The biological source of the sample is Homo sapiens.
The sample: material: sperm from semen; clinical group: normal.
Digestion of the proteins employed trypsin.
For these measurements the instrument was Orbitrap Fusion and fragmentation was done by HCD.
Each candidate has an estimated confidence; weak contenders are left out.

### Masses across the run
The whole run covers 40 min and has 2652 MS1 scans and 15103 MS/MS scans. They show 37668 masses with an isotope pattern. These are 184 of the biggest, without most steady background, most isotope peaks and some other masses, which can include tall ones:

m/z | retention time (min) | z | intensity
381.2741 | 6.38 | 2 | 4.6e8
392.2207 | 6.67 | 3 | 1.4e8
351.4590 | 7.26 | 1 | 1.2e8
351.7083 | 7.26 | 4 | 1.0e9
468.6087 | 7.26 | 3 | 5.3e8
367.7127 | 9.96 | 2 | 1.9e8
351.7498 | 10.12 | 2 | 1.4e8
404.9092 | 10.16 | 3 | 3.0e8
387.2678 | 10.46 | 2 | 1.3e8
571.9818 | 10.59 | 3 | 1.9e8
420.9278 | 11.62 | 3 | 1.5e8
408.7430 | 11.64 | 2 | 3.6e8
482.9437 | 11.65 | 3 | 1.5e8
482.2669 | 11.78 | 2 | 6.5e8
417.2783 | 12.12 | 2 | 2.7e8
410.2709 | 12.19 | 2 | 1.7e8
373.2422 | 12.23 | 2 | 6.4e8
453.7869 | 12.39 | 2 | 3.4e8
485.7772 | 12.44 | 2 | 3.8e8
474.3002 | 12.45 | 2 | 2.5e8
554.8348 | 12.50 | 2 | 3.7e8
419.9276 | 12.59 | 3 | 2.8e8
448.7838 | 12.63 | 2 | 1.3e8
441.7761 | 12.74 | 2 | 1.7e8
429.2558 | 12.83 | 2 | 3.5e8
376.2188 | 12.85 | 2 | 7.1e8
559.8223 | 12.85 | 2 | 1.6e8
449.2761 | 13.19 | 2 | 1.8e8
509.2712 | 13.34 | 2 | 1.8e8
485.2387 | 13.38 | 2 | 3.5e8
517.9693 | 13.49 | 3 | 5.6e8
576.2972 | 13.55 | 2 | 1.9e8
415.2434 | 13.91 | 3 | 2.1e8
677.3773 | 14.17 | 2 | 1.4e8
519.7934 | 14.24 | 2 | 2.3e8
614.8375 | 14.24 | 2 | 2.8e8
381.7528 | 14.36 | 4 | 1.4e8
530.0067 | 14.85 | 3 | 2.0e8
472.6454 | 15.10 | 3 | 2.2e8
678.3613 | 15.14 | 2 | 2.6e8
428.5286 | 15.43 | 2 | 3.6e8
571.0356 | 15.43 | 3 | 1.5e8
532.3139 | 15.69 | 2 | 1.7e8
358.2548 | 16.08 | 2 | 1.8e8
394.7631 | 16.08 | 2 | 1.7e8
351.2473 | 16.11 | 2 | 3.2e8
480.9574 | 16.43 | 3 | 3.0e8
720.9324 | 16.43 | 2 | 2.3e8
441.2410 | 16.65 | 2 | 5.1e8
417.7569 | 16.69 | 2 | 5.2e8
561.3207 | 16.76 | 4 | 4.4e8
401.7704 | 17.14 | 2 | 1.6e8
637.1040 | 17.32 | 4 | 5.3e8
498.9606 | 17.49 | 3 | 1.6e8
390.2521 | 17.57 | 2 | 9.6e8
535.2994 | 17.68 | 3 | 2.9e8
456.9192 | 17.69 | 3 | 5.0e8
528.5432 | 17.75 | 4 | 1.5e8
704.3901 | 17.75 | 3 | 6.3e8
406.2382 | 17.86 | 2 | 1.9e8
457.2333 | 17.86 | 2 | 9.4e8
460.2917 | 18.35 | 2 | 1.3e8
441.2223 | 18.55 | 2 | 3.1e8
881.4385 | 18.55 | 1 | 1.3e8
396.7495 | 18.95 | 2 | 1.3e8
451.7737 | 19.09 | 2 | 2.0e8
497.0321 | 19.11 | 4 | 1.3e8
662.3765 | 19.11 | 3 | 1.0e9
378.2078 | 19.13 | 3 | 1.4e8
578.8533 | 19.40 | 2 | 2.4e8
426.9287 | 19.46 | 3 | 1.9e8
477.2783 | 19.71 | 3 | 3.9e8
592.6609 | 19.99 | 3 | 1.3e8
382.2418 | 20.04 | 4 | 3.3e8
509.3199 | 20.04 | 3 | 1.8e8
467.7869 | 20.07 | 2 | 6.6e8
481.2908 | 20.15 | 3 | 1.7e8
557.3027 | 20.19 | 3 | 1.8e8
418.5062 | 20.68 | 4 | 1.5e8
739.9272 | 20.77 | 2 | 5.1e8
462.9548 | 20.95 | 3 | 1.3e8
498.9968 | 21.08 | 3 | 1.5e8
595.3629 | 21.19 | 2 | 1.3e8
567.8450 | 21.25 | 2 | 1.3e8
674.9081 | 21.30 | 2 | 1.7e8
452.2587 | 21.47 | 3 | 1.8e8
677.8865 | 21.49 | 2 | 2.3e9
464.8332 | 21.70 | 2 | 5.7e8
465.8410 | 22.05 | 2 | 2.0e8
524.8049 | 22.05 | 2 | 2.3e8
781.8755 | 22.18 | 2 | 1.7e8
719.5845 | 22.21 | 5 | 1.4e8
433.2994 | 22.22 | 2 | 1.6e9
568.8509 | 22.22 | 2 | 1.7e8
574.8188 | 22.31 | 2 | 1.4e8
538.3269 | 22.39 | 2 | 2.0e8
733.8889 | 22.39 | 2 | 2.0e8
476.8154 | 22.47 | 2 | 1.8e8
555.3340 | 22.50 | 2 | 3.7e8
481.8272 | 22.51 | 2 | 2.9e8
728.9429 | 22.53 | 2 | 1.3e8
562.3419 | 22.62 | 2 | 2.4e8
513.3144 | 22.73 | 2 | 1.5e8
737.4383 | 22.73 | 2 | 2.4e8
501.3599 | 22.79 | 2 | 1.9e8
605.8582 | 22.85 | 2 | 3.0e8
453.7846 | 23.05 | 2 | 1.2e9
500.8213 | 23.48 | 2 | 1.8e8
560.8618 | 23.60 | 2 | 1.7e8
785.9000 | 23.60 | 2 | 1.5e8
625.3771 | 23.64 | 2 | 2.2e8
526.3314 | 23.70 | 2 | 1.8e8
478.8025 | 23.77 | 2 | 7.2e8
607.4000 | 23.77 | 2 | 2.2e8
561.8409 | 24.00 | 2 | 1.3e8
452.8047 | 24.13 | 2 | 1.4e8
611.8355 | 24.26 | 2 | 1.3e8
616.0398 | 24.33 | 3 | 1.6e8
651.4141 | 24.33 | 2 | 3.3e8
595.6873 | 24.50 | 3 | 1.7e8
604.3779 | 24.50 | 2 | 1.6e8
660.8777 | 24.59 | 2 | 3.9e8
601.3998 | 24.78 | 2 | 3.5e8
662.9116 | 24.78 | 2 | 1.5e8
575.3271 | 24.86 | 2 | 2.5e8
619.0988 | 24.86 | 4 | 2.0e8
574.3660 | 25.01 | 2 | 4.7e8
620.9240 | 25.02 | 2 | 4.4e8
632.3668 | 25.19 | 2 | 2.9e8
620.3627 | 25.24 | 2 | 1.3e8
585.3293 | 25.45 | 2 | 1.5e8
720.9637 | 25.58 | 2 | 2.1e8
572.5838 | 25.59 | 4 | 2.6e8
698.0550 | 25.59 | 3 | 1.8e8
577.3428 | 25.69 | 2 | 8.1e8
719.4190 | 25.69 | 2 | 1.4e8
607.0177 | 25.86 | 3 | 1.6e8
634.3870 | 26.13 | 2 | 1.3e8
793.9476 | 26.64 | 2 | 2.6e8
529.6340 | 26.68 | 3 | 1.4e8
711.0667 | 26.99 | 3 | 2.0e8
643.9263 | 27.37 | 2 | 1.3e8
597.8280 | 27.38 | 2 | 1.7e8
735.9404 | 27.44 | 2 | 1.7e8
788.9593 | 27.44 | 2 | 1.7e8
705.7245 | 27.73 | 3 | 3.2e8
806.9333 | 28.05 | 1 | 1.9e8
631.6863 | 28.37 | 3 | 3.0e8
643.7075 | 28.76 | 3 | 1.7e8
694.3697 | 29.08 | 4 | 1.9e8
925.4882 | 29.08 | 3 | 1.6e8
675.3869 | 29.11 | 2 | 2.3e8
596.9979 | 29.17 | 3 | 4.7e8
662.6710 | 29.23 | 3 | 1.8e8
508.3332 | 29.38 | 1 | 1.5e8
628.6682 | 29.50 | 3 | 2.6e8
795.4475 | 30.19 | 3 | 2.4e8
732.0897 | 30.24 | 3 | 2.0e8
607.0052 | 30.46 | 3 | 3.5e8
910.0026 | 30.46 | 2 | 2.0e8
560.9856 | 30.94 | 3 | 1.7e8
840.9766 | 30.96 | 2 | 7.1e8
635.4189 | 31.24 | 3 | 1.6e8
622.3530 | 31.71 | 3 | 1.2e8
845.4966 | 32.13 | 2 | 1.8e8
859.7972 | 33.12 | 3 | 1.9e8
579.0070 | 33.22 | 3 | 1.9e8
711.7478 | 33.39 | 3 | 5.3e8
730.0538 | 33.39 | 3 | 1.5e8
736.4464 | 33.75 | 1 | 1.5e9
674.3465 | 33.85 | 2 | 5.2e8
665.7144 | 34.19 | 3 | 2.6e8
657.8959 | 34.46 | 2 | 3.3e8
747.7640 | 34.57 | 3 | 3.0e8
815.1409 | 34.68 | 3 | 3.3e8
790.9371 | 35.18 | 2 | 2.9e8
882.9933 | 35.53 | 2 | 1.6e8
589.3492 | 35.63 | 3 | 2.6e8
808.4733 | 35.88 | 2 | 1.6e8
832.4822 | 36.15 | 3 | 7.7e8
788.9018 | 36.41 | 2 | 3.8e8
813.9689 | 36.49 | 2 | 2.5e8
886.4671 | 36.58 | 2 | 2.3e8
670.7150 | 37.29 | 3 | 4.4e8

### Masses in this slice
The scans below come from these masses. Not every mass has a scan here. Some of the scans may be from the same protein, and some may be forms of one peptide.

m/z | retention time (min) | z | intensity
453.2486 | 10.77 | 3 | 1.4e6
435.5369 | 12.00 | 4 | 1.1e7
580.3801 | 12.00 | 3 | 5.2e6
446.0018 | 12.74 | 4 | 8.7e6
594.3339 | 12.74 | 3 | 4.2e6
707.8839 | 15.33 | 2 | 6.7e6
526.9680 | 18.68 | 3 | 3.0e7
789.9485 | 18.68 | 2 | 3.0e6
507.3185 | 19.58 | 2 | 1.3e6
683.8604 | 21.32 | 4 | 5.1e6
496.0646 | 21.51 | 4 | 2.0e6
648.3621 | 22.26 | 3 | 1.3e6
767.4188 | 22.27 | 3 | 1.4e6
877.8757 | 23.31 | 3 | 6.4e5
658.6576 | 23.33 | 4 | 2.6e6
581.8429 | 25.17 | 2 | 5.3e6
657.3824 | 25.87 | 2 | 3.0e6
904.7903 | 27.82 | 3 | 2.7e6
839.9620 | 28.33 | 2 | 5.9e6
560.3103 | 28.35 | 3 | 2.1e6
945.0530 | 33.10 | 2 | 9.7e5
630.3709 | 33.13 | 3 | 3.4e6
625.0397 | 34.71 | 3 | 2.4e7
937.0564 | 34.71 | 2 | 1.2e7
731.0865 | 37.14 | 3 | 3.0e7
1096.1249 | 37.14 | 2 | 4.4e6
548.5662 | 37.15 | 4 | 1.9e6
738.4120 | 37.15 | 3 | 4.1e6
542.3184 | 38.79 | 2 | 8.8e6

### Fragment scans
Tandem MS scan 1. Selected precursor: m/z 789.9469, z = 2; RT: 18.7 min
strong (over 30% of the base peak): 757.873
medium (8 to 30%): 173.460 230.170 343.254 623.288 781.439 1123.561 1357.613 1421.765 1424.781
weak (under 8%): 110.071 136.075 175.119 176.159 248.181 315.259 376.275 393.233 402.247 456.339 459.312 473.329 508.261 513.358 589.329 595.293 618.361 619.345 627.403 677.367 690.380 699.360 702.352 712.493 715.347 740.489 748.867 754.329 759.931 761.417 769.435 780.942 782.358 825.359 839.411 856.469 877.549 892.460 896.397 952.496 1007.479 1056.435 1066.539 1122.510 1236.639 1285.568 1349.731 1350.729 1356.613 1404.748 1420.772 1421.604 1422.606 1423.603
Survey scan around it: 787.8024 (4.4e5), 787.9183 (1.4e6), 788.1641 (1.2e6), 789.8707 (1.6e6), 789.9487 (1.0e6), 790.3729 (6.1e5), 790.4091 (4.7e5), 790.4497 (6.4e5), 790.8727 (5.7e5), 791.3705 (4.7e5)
ID: [+229.1629]-LIGNIHGNEVAGR
Conf.: 99%
From: Carboxypeptidase Z (CPZ, Q66K79)
Peaks accounted for:
mz,ion
110.07,imm H
175.12,y1+
230.17,tag ion
315.26,a1+
343.25,b1+
402.25,y4+
456.34,b2+
513.36,b3+
589.33,b9++
627.40,b4+
702.35,y7+
712.49,a5+
740.49,b5+
780.94,precursor-H2O++
781.44,precursor-NH3++
839.41,y8+
877.55,b6+
952.50,y9+
1066.54,y10+
1123.56,y11+
1236.64,y12+

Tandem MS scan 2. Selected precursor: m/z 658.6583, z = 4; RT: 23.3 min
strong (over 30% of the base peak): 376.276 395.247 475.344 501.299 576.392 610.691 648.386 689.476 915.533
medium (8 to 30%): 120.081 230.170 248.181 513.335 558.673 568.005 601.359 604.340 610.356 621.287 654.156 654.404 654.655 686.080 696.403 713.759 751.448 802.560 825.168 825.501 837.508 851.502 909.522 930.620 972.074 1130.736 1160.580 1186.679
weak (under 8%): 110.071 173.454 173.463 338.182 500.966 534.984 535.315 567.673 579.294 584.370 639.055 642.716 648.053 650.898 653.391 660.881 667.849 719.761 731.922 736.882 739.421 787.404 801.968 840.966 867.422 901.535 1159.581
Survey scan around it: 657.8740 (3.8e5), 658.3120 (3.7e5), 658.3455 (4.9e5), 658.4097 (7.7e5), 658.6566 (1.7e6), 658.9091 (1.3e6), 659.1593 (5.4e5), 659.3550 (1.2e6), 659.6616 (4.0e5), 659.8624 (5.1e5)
ID: [+229.1629]-DK[+229.1629]TEK[+229.1629]PDTVQLLTVK[+229.1629]
Conf.: 99%
From: A-kinase anchor protein 12 (AKAP12, Q02952)
Peaks accounted for:
mz,ion
230.17,tag ion
376.28,y1+
475.34,y2+
501.30,b7+++
534.98,b8+++
535.32,b8+++ 13C
568.01,b9+++
576.39,y3+
610.69,b10+++
648.39,b11+++
654.16,precursor-H2O++++
654.40,precursor-NH3++++
654.66,precursor-NH3++++ 13C
686.08,b12+++
689.48,y4+
719.76,b13+++
751.45,b7++
801.97,b8++
802.56,y5+
851.50,b9++
915.53,b10++
930.62,y6+
972.07,b11++
1130.74,y8+

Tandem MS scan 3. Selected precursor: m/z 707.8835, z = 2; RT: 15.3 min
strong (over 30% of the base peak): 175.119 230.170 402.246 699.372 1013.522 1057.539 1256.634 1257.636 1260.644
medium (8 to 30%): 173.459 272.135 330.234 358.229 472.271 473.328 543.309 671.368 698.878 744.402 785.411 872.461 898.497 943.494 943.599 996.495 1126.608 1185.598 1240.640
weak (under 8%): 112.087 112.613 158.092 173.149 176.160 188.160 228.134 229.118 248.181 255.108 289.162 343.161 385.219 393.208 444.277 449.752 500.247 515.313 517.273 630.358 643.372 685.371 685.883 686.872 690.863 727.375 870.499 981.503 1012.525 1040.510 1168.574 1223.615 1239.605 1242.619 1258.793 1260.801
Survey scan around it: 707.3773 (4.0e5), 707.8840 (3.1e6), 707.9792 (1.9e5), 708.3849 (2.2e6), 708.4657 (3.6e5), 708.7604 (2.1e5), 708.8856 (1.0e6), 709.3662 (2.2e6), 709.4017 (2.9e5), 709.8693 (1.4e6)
ID: [+229.1629]-QNAQNLDLNR
Conf.: 99%
From: Carboxypeptidase Z (CPZ, Q66K79)
Peaks accounted for:
mz,ion
112.09,imm R-NH3
158.09,y1-NH3+
175.12,y1+
228.13,NL internal
229.12,LD internal
230.17,tag ion
272.14,y2-NH3+
289.16,y2+
330.23,a1+
343.16,NLD internal
358.23,b1+
385.22,y3-NH3+
402.25,y3+
444.28,a2+
472.27,b2+
500.25,y4-NH3+
515.31,a3+
517.27,y4+
543.31,b3+
630.36,y5+
643.37,a4+
671.37,b4+
698.88,precursor-H2O++
699.37,precursor-NH3++
727.38,y6-NH3+
744.40,y6+
785.41,b5+
870.50,a6+
872.46,y7+
898.50,b6+
943.49,y8+
996.50,b7-NH3+
1013.52,b7+
1040.51,y9-NH3+
1057.54,y9+
1126.61,b8+
1223.62,b9-NH3+
1240.64,b9+

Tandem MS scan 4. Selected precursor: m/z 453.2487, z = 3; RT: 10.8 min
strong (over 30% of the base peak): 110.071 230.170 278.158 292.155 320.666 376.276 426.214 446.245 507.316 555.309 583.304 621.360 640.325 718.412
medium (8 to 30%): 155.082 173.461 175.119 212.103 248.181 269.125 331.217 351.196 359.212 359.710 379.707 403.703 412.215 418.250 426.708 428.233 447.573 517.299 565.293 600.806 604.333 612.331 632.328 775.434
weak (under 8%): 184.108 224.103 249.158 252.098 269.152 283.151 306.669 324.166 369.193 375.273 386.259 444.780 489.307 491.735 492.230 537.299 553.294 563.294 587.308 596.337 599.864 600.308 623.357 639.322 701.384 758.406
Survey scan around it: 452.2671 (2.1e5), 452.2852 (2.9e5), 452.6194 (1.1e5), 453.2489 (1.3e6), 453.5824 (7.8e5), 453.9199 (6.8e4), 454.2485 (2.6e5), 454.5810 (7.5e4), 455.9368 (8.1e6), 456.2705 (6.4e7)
ID: [+229.1629]-ESHGPNMK[+229.1629]
Conf.: 99%
From: Intraflagellar transport protein 81 homolog (IFT81, Q8WYA0)
Peaks accounted for:
mz,ion
110.07,imm H
155.08,GP internal
184.11,PN-CO internal
212.10,PN internal
230.17,tag ion
269.13,GPN internal
283.15,b3-H2O++
292.16,b3++
320.67,b4++
331.22,a1+
351.20,y4-NH3++
359.21,b1+
359.71,y4++
369.19,b5++
376.28,y1+
379.71,y5-NH3++
418.25,a2+
426.21,b6++
428.23,b2-H2O+
446.25,b2+
447.57,precursor-NH3+++
489.31,y2-H2O+
491.74,b7++
507.32,y2+
555.31,a3+
565.29,b3-H2O+
583.30,b3+
604.33,y3-NH3+
612.33,a4+
621.36,y3+
640.33,b4+
701.38,y4-NH3+
718.41,y4+
758.41,y5-NH3+
775.43,y5+

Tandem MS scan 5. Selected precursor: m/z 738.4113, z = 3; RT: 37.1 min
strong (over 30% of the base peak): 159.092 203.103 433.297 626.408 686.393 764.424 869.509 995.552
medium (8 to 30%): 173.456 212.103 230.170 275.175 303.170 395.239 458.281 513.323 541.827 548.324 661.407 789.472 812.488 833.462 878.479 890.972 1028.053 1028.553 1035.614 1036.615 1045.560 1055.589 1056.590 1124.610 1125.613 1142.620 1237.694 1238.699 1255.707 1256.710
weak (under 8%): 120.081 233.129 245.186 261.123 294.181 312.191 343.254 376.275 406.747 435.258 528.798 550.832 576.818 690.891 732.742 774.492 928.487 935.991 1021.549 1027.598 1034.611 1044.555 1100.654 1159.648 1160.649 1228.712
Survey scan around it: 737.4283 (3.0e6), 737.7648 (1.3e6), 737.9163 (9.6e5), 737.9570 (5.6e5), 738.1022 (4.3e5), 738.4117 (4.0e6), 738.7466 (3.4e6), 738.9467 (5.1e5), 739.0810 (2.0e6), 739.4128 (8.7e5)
ID: no confident match

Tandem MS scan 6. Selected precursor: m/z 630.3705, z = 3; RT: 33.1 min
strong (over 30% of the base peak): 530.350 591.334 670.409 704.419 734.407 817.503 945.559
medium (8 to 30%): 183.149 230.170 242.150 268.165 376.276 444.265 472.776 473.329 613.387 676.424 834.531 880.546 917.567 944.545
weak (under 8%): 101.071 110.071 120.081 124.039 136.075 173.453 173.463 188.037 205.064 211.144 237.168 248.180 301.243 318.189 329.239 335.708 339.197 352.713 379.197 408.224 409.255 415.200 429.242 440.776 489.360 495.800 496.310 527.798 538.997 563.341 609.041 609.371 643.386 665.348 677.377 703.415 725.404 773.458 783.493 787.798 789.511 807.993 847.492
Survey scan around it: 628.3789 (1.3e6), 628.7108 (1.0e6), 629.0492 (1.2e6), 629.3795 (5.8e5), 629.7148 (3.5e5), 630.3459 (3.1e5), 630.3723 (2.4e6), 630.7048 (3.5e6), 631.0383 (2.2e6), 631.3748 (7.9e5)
ID: [+229.1629]-VDFILQPLGM[+15.9949]GPK[+229.1629]
Conf.: 99%
From: Carboxypeptidase Z (CPZ, Q66K79)
Peaks accounted for:
mz,ion
101.07,imm Q
120.08,imm F
183.15,PL-CO internal
205.06,GM[+15.9949] internal
211.14,PL internal
230.17,tag ion
237.17,y2++
242.15,LQ internal
268.17,PLG internal
301.24,a1+
329.24,b1+
339.20,y4++
376.28,y1+
415.20,PLGM[+15.9949] internal
440.78,y7-CH4SO++
444.27,b2+
472.78,y7++
473.33,y2+
530.35,y3+
563.34,a3+
591.33,b3+
609.04,precursor-CH4SO+++
609.37,precursor-CH4SO+++ 13C
613.39,y4-CH4SO+
670.41,y5-CH4SO+
676.42,a4+
704.42,b4+
734.41,y5+
783.49,y6-CH4SO+
789.51,a5+
817.50,b5+
847.49,y6+
880.55,y7-CH4SO+
917.57,a6+
944.55,y7+
945.56,b6+

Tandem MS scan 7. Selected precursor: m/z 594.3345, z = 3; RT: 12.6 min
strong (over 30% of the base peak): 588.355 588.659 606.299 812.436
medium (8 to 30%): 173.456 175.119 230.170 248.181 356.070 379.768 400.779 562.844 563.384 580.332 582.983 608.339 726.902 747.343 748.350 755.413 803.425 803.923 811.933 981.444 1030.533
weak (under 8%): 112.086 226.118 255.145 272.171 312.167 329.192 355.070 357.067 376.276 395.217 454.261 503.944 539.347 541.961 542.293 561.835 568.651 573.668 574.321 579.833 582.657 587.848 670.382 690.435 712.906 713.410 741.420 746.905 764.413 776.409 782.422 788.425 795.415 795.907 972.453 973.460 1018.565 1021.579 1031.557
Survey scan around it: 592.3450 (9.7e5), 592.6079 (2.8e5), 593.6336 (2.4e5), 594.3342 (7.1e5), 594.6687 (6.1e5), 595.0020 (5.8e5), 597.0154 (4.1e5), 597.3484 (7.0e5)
ID: [+229.1629]-K[+229.1629]GRPYDYNGPR
Conf.: 99%
From: Protein disulfide-isomerase A4 (PDIA4, P13667)
Peaks accounted for:
mz,ion
112.09,imm R-NH3
175.12,y1+
230.17,tag ion
255.15,y2-NH3+
272.17,y2+
312.17,y3-NH3+
329.19,y3+
400.78,b3++
579.83,b6-NH3++
588.36,b6++
588.66,precursor-NH3+++
606.30,y5+
726.90,b8++
746.91,b9-NH3++
755.41,b9++
981.44,y8+

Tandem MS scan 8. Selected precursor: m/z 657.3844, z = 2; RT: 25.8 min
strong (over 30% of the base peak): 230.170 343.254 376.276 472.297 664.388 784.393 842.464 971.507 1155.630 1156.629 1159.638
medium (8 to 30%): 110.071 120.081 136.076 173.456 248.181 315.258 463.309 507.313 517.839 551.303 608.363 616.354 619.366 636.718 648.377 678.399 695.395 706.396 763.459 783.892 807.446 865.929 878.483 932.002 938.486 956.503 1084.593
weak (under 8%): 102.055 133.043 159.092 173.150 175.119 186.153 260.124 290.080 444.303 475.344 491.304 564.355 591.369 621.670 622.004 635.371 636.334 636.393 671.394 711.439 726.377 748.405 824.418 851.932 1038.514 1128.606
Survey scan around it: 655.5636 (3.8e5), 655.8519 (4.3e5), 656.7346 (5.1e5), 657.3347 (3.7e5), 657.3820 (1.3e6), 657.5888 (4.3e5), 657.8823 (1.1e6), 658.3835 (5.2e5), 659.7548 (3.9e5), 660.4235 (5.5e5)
ID: [+229.1629]-LEFGFDK[+229.1629]
Conf.: 90%
From: Vitrin (VIT, Q6UXI7)
Peaks accounted for:
mz,ion
102.06,imm E
120.08,imm F
230.17,tag ion
315.26,a1+
343.25,b1+
376.28,y1+
444.30,a2+
472.30,b2+
491.30,y2+
591.37,a3+
619.37,b3+
648.38,precursor-H2O++
695.40,y4+
842.46,y5+
938.49,b6+
971.51,y6+

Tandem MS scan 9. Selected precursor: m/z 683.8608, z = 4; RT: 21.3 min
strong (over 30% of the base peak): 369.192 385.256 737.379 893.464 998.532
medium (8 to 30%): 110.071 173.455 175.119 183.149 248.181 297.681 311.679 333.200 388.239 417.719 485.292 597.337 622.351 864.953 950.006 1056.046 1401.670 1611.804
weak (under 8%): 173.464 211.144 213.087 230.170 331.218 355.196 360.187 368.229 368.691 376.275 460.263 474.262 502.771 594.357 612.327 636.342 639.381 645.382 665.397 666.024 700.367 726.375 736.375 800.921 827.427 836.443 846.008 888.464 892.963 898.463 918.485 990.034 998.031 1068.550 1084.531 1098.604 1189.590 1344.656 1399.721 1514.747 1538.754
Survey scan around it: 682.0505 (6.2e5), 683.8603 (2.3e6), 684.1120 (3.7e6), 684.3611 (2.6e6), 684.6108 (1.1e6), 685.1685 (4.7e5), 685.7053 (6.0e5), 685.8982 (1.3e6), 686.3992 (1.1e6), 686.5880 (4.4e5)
ID: [+229.1629]-TGPHDPLGGASSLGEATEPDPLRAR selected as M+2
Conf.: 90%
From: Carboxypeptidase Z (CPZ, Q66K79)
Peaks accounted for:
mz,ion
110.07,imm H
175.12,y1+
230.17,tag ion
311.68,b4++
331.22,b1+
360.19,b5-H2O++
369.19,b5++
388.24,b2+
417.72,b6++
474.26,b7++
485.29,b3+
502.77,b8++
594.36,a4+
622.35,b4+
737.38,b5+

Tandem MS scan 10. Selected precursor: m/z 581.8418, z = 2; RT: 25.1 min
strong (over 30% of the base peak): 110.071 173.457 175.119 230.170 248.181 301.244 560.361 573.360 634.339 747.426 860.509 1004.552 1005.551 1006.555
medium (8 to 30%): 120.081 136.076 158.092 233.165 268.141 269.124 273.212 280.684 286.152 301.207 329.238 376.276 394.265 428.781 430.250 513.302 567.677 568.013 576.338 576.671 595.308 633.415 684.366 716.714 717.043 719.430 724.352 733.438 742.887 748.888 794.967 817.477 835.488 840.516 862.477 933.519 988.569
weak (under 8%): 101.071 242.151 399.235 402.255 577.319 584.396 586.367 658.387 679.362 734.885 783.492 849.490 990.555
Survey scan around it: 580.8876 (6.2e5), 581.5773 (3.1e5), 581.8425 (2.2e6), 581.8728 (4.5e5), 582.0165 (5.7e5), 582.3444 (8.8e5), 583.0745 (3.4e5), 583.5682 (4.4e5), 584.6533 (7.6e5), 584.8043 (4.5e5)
ID: [+229.1629]-AEFGLLQR
Conf.: 99%
From: Intraflagellar transport protein 81 homolog (IFT81, Q8WYA0)
Peaks accounted for:
mz,ion
101.07,imm Q
120.08,imm F
158.09,y1-NH3+
175.12,y1+
230.17,tag ion
273.21,a1+
286.15,y2-NH3+
301.21,b1+
399.24,y3-NH3+
402.26,a2+
430.25,b2+
577.32,b3+
586.37,y5+
634.34,b4+
719.43,a5+
733.44,y6+
747.43,b5+
860.51,b6+
862.48,y7+
988.57,b7+

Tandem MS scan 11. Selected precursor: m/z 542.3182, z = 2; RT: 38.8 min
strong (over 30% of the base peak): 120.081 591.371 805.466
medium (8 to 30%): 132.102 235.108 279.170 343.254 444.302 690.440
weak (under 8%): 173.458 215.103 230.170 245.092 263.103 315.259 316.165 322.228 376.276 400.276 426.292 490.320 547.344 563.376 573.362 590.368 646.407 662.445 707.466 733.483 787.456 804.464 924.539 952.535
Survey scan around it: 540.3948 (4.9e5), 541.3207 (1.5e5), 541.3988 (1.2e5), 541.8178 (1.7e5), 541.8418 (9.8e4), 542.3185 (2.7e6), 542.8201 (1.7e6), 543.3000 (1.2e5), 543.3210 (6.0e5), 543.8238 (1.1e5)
ID: [+229.1629]-LTFVDFL
Conf.: 45%
Next best: [+229.1629]-ITFVDFL (45%); [+229.1629]-ITFVDFI (10%)
The I/L forms fit the peaks equally well.
From: Glutathione S-transferase Mu 3 (GSTM3, P21266) (or a close relative)
Peaks accounted for (first sequence):
mz,ion
120.08,imm F
132.10,y1+
215.10,VD internal
230.17,tag ion
235.11,DF-CO internal
263.10,DF internal
279.17,y2+
315.26,a1+
343.25,b1+
426.29,b2-H2O+
444.30,b2+
563.38,a3+
573.36,b3-H2O+
591.37,b3+
662.45,a4+
690.44,b4+
787.46,b5-H2O+
805.47,b5+
924.54,a6+
952.54,b6+

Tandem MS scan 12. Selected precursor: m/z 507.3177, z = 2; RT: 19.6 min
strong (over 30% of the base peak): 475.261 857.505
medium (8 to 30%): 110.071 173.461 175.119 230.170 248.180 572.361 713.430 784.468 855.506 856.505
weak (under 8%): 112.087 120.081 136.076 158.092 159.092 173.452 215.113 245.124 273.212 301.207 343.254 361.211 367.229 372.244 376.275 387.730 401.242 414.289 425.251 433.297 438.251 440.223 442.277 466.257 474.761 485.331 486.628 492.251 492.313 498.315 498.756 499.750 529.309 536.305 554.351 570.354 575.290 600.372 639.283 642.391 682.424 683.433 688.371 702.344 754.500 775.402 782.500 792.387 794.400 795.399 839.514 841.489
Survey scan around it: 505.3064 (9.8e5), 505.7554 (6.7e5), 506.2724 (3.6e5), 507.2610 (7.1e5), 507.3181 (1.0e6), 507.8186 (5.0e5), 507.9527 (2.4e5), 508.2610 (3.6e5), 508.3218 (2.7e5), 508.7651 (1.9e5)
ID: [+229.1629]-AALSPLGR
Conf.: 99%
From: Paraneoplastic antigen Ma6E (PNMA6E, A0A0J9YXQ4) (or a close relative)
Peaks accounted for:
mz,ion
112.09,imm R-NH3
158.09,y1-NH3+
175.12,y1+
215.11,y2-NH3+
230.17,tag ion
273.21,a1+
301.21,b1+
372.24,b2+
425.25,y4-NH3+
442.28,y4+
485.33,b3+
498.32,precursor-H2O++
529.31,y5+
554.35,b4-H2O+
572.36,b4+
642.39,y6+
713.43,y7+
754.50,a6+
782.50,b6+
839.51,b7+

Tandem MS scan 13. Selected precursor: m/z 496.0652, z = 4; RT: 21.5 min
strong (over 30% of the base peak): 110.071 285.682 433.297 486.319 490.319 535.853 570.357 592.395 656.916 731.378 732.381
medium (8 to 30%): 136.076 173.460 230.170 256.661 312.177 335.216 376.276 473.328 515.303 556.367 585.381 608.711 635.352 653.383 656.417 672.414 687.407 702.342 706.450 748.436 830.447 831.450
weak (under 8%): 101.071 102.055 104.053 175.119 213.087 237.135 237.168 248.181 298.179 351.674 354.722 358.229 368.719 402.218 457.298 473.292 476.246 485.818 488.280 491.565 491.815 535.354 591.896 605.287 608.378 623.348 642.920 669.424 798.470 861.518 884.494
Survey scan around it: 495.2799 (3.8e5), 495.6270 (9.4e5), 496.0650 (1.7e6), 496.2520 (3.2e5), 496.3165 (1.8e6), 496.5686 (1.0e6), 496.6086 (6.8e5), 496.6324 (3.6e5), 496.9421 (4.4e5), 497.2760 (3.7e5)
ID: [+229.1629]-K[+229.1629]VLGDVIEVHGK[+229.1629]
Conf.: 99%
From: Alpha-crystallin B chain (CRYAB, P02511)
Peaks accounted for:
mz,ion
102.06,imm E
110.07,imm H
230.17,tag ion
237.14,VH internal
285.68,y3++
335.22,y4++
376.28,y1+
433.30,y2+
486.32,b5++
491.57,precursor-H2O++++
491.82,precursor-H2O++++ 13C
535.85,b6++
570.36,y3+
592.40,b7++
656.92,b8++
669.42,y4+
706.45,b9++
798.47,y5+

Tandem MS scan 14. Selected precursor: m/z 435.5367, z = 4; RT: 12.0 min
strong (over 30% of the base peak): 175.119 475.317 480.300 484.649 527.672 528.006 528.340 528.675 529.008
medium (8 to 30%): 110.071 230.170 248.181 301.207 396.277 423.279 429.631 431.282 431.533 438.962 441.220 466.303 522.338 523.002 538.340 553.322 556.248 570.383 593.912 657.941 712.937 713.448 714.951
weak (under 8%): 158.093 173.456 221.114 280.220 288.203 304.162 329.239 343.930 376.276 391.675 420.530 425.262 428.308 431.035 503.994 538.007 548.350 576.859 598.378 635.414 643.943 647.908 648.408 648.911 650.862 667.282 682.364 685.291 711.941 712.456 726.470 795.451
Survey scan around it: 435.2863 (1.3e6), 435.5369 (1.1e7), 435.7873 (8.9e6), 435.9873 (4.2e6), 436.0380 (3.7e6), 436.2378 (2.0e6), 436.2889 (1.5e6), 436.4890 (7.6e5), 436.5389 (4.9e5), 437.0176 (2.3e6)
ID: [+229.1629]-K[+229.1629]K[+229.1629]LEQHIR
Conf.: 99%
From: Spermatogenesis-associated protein 31D1 (SPATA31D1, Q6ZQQ2) (or a close relative)
Peaks accounted for:
mz,ion
110.07,imm H
158.09,y1-NH3+
175.12,y1+
230.17,tag ion
288.20,y2+
396.28,b4+++
425.26,y3+
431.04,precursor-H2O++++
431.28,precursor-NH3++++
431.53,precursor-NH3++++ 13C
438.96,b5+++
484.65,b6+++
553.32,y4+
576.86,y7++
593.91,b4++
657.94,b5++
682.36,y5+
726.47,b6++
795.45,y6+

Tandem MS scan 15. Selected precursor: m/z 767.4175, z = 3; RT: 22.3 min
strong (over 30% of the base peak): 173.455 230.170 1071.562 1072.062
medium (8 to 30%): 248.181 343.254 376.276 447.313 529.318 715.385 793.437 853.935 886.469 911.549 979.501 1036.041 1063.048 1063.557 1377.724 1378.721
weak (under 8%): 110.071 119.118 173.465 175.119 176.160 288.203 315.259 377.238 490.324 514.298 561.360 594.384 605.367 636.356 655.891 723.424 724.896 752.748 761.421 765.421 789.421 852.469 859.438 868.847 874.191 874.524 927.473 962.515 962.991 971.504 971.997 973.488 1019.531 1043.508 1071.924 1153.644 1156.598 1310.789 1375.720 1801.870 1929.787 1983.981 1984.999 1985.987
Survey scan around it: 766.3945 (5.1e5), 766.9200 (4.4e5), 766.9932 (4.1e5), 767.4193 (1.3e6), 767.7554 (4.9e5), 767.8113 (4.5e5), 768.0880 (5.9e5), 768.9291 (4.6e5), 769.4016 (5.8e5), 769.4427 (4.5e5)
ID: [+229.1629]-LGEGEGSMTK[+229.1629]EEFAK[+229.1629]
Conf.: 99%
From: Sorting nexin-5 (SNX5, Q9Y5X3)
Peaks accounted for:
mz,ion
230.17,tag ion
315.26,a1+
343.25,b1+
376.28,y1+
447.31,y2+
529.32,b3+
594.38,y3+
605.37,y6++
655.89,y7++
715.39,b5+
723.42,y4+
724.90,b10++
761.42,precursor-H2O+++
789.42,b11++
793.44,y10++
852.47,y5+
853.94,b12++
859.44,b7+
886.47,y12++
927.47,b13++
962.99,b14++
979.50,y14++

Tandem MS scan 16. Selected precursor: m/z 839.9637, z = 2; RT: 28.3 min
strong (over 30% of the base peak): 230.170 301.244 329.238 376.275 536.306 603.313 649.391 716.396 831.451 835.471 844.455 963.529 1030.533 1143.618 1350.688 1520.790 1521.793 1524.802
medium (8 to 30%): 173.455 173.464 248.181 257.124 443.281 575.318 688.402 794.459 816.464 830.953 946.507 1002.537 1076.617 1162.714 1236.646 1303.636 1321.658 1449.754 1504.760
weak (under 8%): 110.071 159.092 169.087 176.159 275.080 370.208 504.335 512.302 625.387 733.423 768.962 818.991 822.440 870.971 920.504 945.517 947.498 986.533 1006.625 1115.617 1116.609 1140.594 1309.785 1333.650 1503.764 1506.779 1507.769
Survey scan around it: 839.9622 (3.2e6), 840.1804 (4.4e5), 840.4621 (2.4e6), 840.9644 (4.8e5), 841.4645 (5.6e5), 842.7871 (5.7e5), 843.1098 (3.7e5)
ID: [+229.1629]-VNC[+57.0215]IQWIC[+57.0215]K[+229.1629]
Conf.: 99%
From: Elongator complex protein 2 (ELP2, Q6IA86)
Peaks accounted for:
mz,ion
159.09,imm W
230.17,tag ion
275.08,NC[+57.0215] internal
301.24,a1+
329.24,b1+
376.28,y1+
443.28,b2+
536.31,y2+
575.32,a3+
603.31,b3+
649.39,y3+
688.40,a4+
716.40,b4+
816.46,a5+
830.95,precursor-H2O++
831.45,precursor-NH3++
835.47,y4+
844.46,b5+
946.51,y5-NH3+
963.53,y5+
1002.54,a6+
1030.53,b6+
1076.62,y6+
1115.62,a7+
1143.62,b7+
1236.65,y7+
1333.65,y8-NH3+
1350.69,y8+

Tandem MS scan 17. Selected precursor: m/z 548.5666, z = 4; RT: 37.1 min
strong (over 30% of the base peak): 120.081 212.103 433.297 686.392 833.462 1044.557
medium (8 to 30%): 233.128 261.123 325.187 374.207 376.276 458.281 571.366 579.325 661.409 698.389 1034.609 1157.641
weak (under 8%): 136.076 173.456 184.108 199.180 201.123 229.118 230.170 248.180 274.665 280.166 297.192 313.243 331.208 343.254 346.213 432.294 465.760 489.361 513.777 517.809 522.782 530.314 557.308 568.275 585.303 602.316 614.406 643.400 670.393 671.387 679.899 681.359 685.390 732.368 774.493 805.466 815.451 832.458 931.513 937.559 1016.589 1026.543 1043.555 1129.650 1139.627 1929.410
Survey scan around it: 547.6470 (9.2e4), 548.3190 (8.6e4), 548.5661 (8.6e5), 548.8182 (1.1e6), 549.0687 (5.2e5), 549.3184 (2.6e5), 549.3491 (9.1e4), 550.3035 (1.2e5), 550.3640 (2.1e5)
ID: [+229.1629]-LDLDFPNLPYLLDGK[+229.1629]
Conf.: 99%
From: Glutathione S-transferase Mu 3 (GSTM3, P21266)
Peaks accounted for:
mz,ion
120.08,imm F
136.08,imm Y
184.11,PN-CO internal
201.12,DL-CO internal
212.10,PN internal
229.12,DL internal
230.17,tag ion
233.13,PY-CO internal
261.12,PY internal
274.67,y3++
325.19,PNL internal
331.21,y4++
343.25,b1+
374.21,LPY internal
376.28,y1+
433.30,y2+
458.28,b2+
517.81,y7++
530.31,y3-H2O+
571.37,b3+
585.30,PNLPY internal
602.32,PYLLD internal
643.40,y4-H2O+
661.41,y4+
671.39,y10-NH3++
679.90,y10++
686.39,b4+
698.39,PNLPYL internal
774.49,y5+
805.47,a5+
815.45,b5-H2O+
833.46,b5+
937.56,y6+
1016.59,y7-H2O+
1026.54,b7-H2O+
1034.61,y7+
1044.56,b7+
1129.65,a8+
1139.63,b8-H2O+
1157.64,b8+

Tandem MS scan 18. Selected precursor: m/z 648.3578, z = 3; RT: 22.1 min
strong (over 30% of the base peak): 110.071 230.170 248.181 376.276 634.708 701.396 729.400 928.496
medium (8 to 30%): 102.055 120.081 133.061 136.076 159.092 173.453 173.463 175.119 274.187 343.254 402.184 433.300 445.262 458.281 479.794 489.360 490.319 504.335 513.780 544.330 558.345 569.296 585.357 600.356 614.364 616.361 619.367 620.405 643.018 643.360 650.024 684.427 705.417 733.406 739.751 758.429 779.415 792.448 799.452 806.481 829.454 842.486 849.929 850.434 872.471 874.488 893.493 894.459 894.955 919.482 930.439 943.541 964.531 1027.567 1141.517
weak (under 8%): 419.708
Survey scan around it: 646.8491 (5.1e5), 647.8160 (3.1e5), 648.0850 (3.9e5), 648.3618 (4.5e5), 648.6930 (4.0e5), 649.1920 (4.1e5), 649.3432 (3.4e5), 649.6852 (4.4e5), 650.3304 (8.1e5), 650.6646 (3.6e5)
ID: [+229.1629]-VETAQNHQWMLK[+229.1629]
Conf.: 99%
From: Intraflagellar transport protein 81 homolog (IFT81, Q8WYA0)
Peaks accounted for:
mz,ion
102.06,imm E
110.07,imm H
159.09,imm W
230.17,tag ion
376.28,y1+
458.28,b2+
489.36,y2+
569.30,b8++
620.41,y3+
758.43,b5+
806.48,y4+
872.47,b6+
Likely co-fragmented peptide: [+229.1629]-VSQPSAEVWNENK[+229.1629] (3+, m/z 649.35): y2+ 490.32, b3+ 544.33, y4+ 733.41, b6+ 799.45, y5+ 919.48, b7+ 928.50, b8+ 1027.57

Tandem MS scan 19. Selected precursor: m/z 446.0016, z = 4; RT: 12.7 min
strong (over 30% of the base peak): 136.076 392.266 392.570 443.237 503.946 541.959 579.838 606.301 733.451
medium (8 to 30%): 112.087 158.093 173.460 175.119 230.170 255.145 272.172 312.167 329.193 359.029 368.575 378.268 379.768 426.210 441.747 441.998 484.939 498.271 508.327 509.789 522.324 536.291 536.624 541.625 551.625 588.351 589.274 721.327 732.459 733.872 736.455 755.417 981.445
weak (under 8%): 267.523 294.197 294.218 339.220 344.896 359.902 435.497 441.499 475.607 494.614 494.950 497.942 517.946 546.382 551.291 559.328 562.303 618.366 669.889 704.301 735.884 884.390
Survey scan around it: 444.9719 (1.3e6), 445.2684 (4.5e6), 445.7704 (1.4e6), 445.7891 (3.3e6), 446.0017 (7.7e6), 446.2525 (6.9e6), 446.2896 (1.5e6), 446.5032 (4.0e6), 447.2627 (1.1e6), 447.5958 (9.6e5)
Same neutral mass as scan 7, at another charge and at about the same time. Recurring here: that scan's b6++, b9++, y1+, y2+, y3+, y5+ and y8+.
ID: [+229.1629]-K[+229.1629]GRPYDYNGPR
Conf.: 99%
From: Protein disulfide-isomerase A4 (PDIA4, P13667)
Peaks accounted for:
mz,ion
112.09,imm R-NH3
136.08,imm Y
158.09,y1-NH3+
175.12,y1+
230.17,tag ion
255.15,y2-NH3+
267.52,b3+++
272.17,y2+
294.22,b1++
312.17,y3-NH3+
329.19,y3+
392.27,b3-NH3++
392.57,b6+++
426.21,y4-NH3+
441.50,precursor-H2O++++
441.75,precursor-NH3++++
442.00,precursor-NH3++++ 13C
443.24,y4+
484.94,b8+++
503.95,b9+++
522.32,b5-NH3++
579.84,b6-NH3++
588.35,b6++
589.27,y5-NH3+
606.30,y5+
669.89,b7++
704.30,y6-NH3+
721.33,y6+
755.42,b9++
884.39,y7+
981.45,y8+

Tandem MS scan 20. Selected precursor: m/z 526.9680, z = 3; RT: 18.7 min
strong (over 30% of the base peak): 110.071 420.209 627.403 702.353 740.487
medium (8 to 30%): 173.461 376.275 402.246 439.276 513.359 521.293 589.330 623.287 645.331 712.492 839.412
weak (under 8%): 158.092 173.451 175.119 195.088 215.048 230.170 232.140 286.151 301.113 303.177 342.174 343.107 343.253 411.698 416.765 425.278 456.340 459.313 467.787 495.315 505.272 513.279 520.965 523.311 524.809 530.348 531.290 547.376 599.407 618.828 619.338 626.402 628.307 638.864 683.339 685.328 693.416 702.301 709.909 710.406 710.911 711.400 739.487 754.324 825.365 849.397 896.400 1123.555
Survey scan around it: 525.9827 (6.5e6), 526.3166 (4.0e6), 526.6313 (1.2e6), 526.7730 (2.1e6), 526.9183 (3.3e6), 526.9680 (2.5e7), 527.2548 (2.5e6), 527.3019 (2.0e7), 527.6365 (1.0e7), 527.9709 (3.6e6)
The same neutral mass as scan 1, at another charge and at about the same time. Shared peaks include scan 1's b4+, b5+, b9++, y1+, y4+, y7+, y8+ and y11+.
ID: [+229.1629]-LIGNIHGNEVAGR
Conf.: 99%
From: Carboxypeptidase Z (CPZ, Q66K79)
Peaks accounted for:
mz,ion
110.07,imm H
158.09,y1-NH3+
175.12,y1+
195.09,HG internal
230.17,tag ion
232.14,y2+
286.15,y3-NH3+
301.11,GNE internal
303.18,y3+
343.25,b1+
402.25,y4+
411.70,y8-NH3++
420.21,y8++
439.28,b6++
456.34,b2+
467.79,b7++
513.28,y5-H2O+
513.36,b3+
520.97,precursor-H2O+++
521.29,precursor-NH3+++
524.81,b8++
531.29,y5+
589.33,b9++
599.41,a4+
618.83,y12++
627.40,b4+
628.31,y6-NH3+
638.86,b10++
645.33,y6+
685.33,y7-NH3+
702.35,y7+
712.49,a5+
740.49,b5+
839.41,y8+
1123.56,y11+

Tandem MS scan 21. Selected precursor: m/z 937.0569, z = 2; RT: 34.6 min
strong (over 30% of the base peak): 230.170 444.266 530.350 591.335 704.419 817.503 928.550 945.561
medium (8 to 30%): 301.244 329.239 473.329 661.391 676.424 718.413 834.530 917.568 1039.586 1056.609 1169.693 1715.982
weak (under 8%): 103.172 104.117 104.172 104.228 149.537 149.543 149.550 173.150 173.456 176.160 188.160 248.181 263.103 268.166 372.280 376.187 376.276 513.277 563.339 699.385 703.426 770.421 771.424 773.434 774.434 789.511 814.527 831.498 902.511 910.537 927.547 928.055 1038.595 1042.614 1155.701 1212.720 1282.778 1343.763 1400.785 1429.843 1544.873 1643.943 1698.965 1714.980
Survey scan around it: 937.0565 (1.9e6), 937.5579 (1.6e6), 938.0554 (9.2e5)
Compared with scan 6, this peptide measures about 15.99 Da lighter. The peaks in common include that scan's b2+, b3+, b4+, b5+, b6+, y1+, y2+ and y3+. Moved by the same mass: scan 6's y5+ to 718.41, y6+ to 831.50, y7+ to 928.55.
ID: [+229.1629]-VDFILQPLGMGPK[+229.1629]
Conf.: 99%
From: Carboxypeptidase Z (CPZ, Q66K79)
Peaks accounted for:
mz,ion
230.17,tag ion
263.10,DF internal
268.17,PLG internal
301.24,a1+
329.24,b1+
376.19,DFI internal
376.28,y1+
444.27,b2+
473.33,y2+
530.35,y3+
563.34,a3+
591.34,b3+
661.39,y4+
676.42,a4+
704.42,b4+
718.41,y5+
789.51,a5+
817.50,b5+
831.50,y6+
917.57,a6+
927.55,b6-H2O+
928.06,precursor-H2O++
928.55,y7+
945.56,b6+
1039.59,y8-NH3+
1042.61,b7+
1056.61,y8+
1155.70,b8+
1169.69,y9+
1212.72,b9+
1282.78,y10+
1343.76,b10+
1400.79,b11+
1429.84,y11+
1544.87,y12+

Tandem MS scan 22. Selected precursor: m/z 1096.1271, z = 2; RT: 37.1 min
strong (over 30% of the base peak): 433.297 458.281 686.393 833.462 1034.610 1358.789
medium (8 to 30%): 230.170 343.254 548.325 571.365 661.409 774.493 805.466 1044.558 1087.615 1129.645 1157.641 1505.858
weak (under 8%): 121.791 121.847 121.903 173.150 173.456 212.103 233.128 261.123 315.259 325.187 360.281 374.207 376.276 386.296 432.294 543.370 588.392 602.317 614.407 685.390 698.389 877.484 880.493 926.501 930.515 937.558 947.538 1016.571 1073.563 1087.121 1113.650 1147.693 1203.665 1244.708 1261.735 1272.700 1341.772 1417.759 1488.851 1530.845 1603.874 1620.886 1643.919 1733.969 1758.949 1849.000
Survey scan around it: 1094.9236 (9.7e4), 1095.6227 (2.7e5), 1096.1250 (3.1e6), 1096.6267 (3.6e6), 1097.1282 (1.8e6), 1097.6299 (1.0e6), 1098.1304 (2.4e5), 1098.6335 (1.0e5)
The same neutral mass as scan 17, in a different charge state and at about the same time. Shared peaks include scan 17's b7+, b8+, y1+, y2+, y4+, y5+, y6+ and y7+.
ID: [+229.1629]-LDLDFPNLPYLLDGK[+229.1629]
Conf.: 99%
From: Glutathione S-transferase Mu 3 (GSTM3, P21266)
Peaks accounted for:
mz,ion
212.10,PN internal
230.17,tag ion
233.13,PY-CO internal
261.12,PY internal
315.26,a1+
325.19,PNL internal
343.25,b1+
374.21,LPY internal
376.28,y1+
433.30,y2+
458.28,b2+
543.37,a3+
548.33,y3+
571.37,b3+
602.32,PYLLD internal
661.41,y4+
686.39,b4+
698.39,PNLPYL internal
774.49,y5+
805.47,a5+
833.46,b5+
930.52,b6+
937.56,y6+
1034.61,y7+
1044.56,b7+
1087.12,precursor-H2O++
1087.62,precursor-NH3++
1129.65,a8+
1147.69,y8+
1157.64,b8+
1244.71,y9-NH3+
1261.74,y9+
1341.77,y10-NH3+
1358.79,y10+
1417.76,b10+
1505.86,y11+
1530.85,b11+
1620.89,y12+
1643.92,b12+
1733.97,y13+
1758.95,b13+
1849.00,y14+

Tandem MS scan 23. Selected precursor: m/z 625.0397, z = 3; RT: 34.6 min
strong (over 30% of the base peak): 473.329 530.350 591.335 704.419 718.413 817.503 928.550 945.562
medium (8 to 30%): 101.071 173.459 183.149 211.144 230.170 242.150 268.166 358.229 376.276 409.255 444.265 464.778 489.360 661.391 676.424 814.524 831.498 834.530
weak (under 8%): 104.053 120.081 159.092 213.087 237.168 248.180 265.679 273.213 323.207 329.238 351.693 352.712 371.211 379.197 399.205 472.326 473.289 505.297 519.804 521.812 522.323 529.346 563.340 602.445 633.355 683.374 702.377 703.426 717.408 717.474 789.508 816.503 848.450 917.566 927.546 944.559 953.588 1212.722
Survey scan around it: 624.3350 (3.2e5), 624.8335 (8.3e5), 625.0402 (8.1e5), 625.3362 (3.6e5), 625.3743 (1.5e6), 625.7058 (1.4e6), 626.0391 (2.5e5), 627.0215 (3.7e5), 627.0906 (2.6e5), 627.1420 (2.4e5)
Same neutral mass as scan 21, at another charge and at about the same time. Shared peaks include scan 21's b9+, y1+, y2+, y3+, y4+, y5+, y6+ and y7+.
ID: [+229.1629]-VDFILQPLGMGPK[+229.1629]
Conf.: 99%
From: Carboxypeptidase Z (CPZ, Q66K79)
Peaks accounted for:
mz,ion
101.07,imm Q
104.05,imm M
120.08,imm F
183.15,PL-CO internal
211.14,PL internal
230.17,tag ion
237.17,y2++
242.15,LQ internal
265.68,y3++
268.17,PLG internal
329.24,b1+
376.28,y1+
399.21,PLGM internal
444.27,b2+
464.78,y7++
473.33,y2+
530.35,y3+
563.34,a3+
591.34,b3+
661.39,y4+
676.42,a4+
704.42,b4+
718.41,y5+
789.51,a5+
817.50,b5+
831.50,y6+
917.57,a6+
927.55,b6-H2O+
928.55,y7+
945.56,b6+
1212.72,b9+

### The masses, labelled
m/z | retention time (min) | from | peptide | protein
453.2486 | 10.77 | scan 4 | [+229.1629]-ESHGPNMK[+229.1629] | IFT81
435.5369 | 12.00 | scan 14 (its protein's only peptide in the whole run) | [+229.1629]-K[+229.1629]K[+229.1629]LEQHIR | SPATA31D1 (or a close relative) (rests on one peptide)
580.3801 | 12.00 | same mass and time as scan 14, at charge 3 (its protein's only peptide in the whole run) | [+229.1629]-K[+229.1629]K[+229.1629]LEQHIR | SPATA31D1 (or a close relative) (rests on one peptide)
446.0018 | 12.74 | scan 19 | [+229.1629]-K[+229.1629]GRPYDYNGPR | PDIA4
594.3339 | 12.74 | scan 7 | [+229.1629]-K[+229.1629]GRPYDYNGPR | PDIA4
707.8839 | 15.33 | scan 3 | [+229.1629]-QNAQNLDLNR | CPZ
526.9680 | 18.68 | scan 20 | [+229.1629]-LIGNIHGNEVAGR | CPZ
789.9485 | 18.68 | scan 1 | [+229.1629]-LIGNIHGNEVAGR | CPZ
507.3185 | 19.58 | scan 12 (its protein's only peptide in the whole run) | [+229.1629]-AALSPLGR | PNMA6E (or a close relative) (rests on one peptide)
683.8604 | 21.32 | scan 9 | [+229.1629]-TGPHDPLGGASSLGEATEPDPLRAR selected as M+2 | CPZ
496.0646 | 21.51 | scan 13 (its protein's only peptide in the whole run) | [+229.1629]-K[+229.1629]VLGDVIEVHGK[+229.1629] | CRYAB (rests on one peptide)
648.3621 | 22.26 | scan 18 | [+229.1629]-VETAQNHQWMLK[+229.1629] | IFT81
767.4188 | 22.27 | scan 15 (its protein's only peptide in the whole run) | [+229.1629]-LGEGEGSMTK[+229.1629]EEFAK[+229.1629] | SNX5 (rests on one peptide)
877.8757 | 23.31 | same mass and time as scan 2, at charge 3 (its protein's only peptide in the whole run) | [+229.1629]-DK[+229.1629]TEK[+229.1629]PDTVQLLTVK[+229.1629] | AKAP12 (rests on one peptide)
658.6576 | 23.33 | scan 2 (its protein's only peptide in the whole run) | [+229.1629]-DK[+229.1629]TEK[+229.1629]PDTVQLLTVK[+229.1629] | AKAP12 (rests on one peptide)
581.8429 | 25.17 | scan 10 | [+229.1629]-AEFGLLQR | IFT81
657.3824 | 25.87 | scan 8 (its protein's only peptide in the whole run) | [+229.1629]-LEFGFDK[+229.1629] | VIT (rests on one peptide)
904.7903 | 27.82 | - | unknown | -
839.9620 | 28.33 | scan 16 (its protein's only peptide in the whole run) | [+229.1629]-VNC[+57.0215]IQWIC[+57.0215]K[+229.1629] | ELP2 (rests on one peptide)
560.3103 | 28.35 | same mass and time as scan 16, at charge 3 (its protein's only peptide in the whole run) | [+229.1629]-VNC[+57.0215]IQWIC[+57.0215]K[+229.1629] | ELP2 (rests on one peptide)
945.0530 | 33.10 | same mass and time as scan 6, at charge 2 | [+229.1629]-VDFILQPLGM[+15.9949]GPK[+229.1629] | CPZ
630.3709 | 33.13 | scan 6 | [+229.1629]-VDFILQPLGM[+15.9949]GPK[+229.1629] | CPZ
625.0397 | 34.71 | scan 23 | [+229.1629]-VDFILQPLGMGPK[+229.1629] | CPZ
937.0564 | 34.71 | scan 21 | [+229.1629]-VDFILQPLGMGPK[+229.1629] | CPZ
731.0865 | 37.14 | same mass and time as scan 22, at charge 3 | [+229.1629]-LDLDFPNLPYLLDGK[+229.1629] | GSTM3
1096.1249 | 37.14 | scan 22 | [+229.1629]-LDLDFPNLPYLLDGK[+229.1629] | GSTM3
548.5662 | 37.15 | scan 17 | [+229.1629]-LDLDFPNLPYLLDGK[+229.1629] | GSTM3
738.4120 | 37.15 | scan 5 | unknown | -
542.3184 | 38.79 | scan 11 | [+229.1629]-LTFVDFL (I or L uncertain) | GSTM3 (or a close relative)

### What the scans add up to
- Scans 1, 3, 6, 9, 20, 21 and 23: 4 peptides of Carboxypeptidase Z (CPZ, Q66K79). These scans cover residues 243-255, 314-323, 577-589 and 598-622 of its 652 residues.
- Scans 4, 10 and 18: 3 peptides of Intraflagellar transport protein 81 homolog (IFT81, Q8WYA0). These scans cover residues 196-207, 423-430 and 627-634 of its 676 residues.
- Scans 11, 17 and 22: 2 peptides of Glutathione S-transferase Mu 3 (GSTM3, P21266). These scans cover residues 57-71 and 157-163 of its 225 residues. 1 of the peptides could also come from a close relative.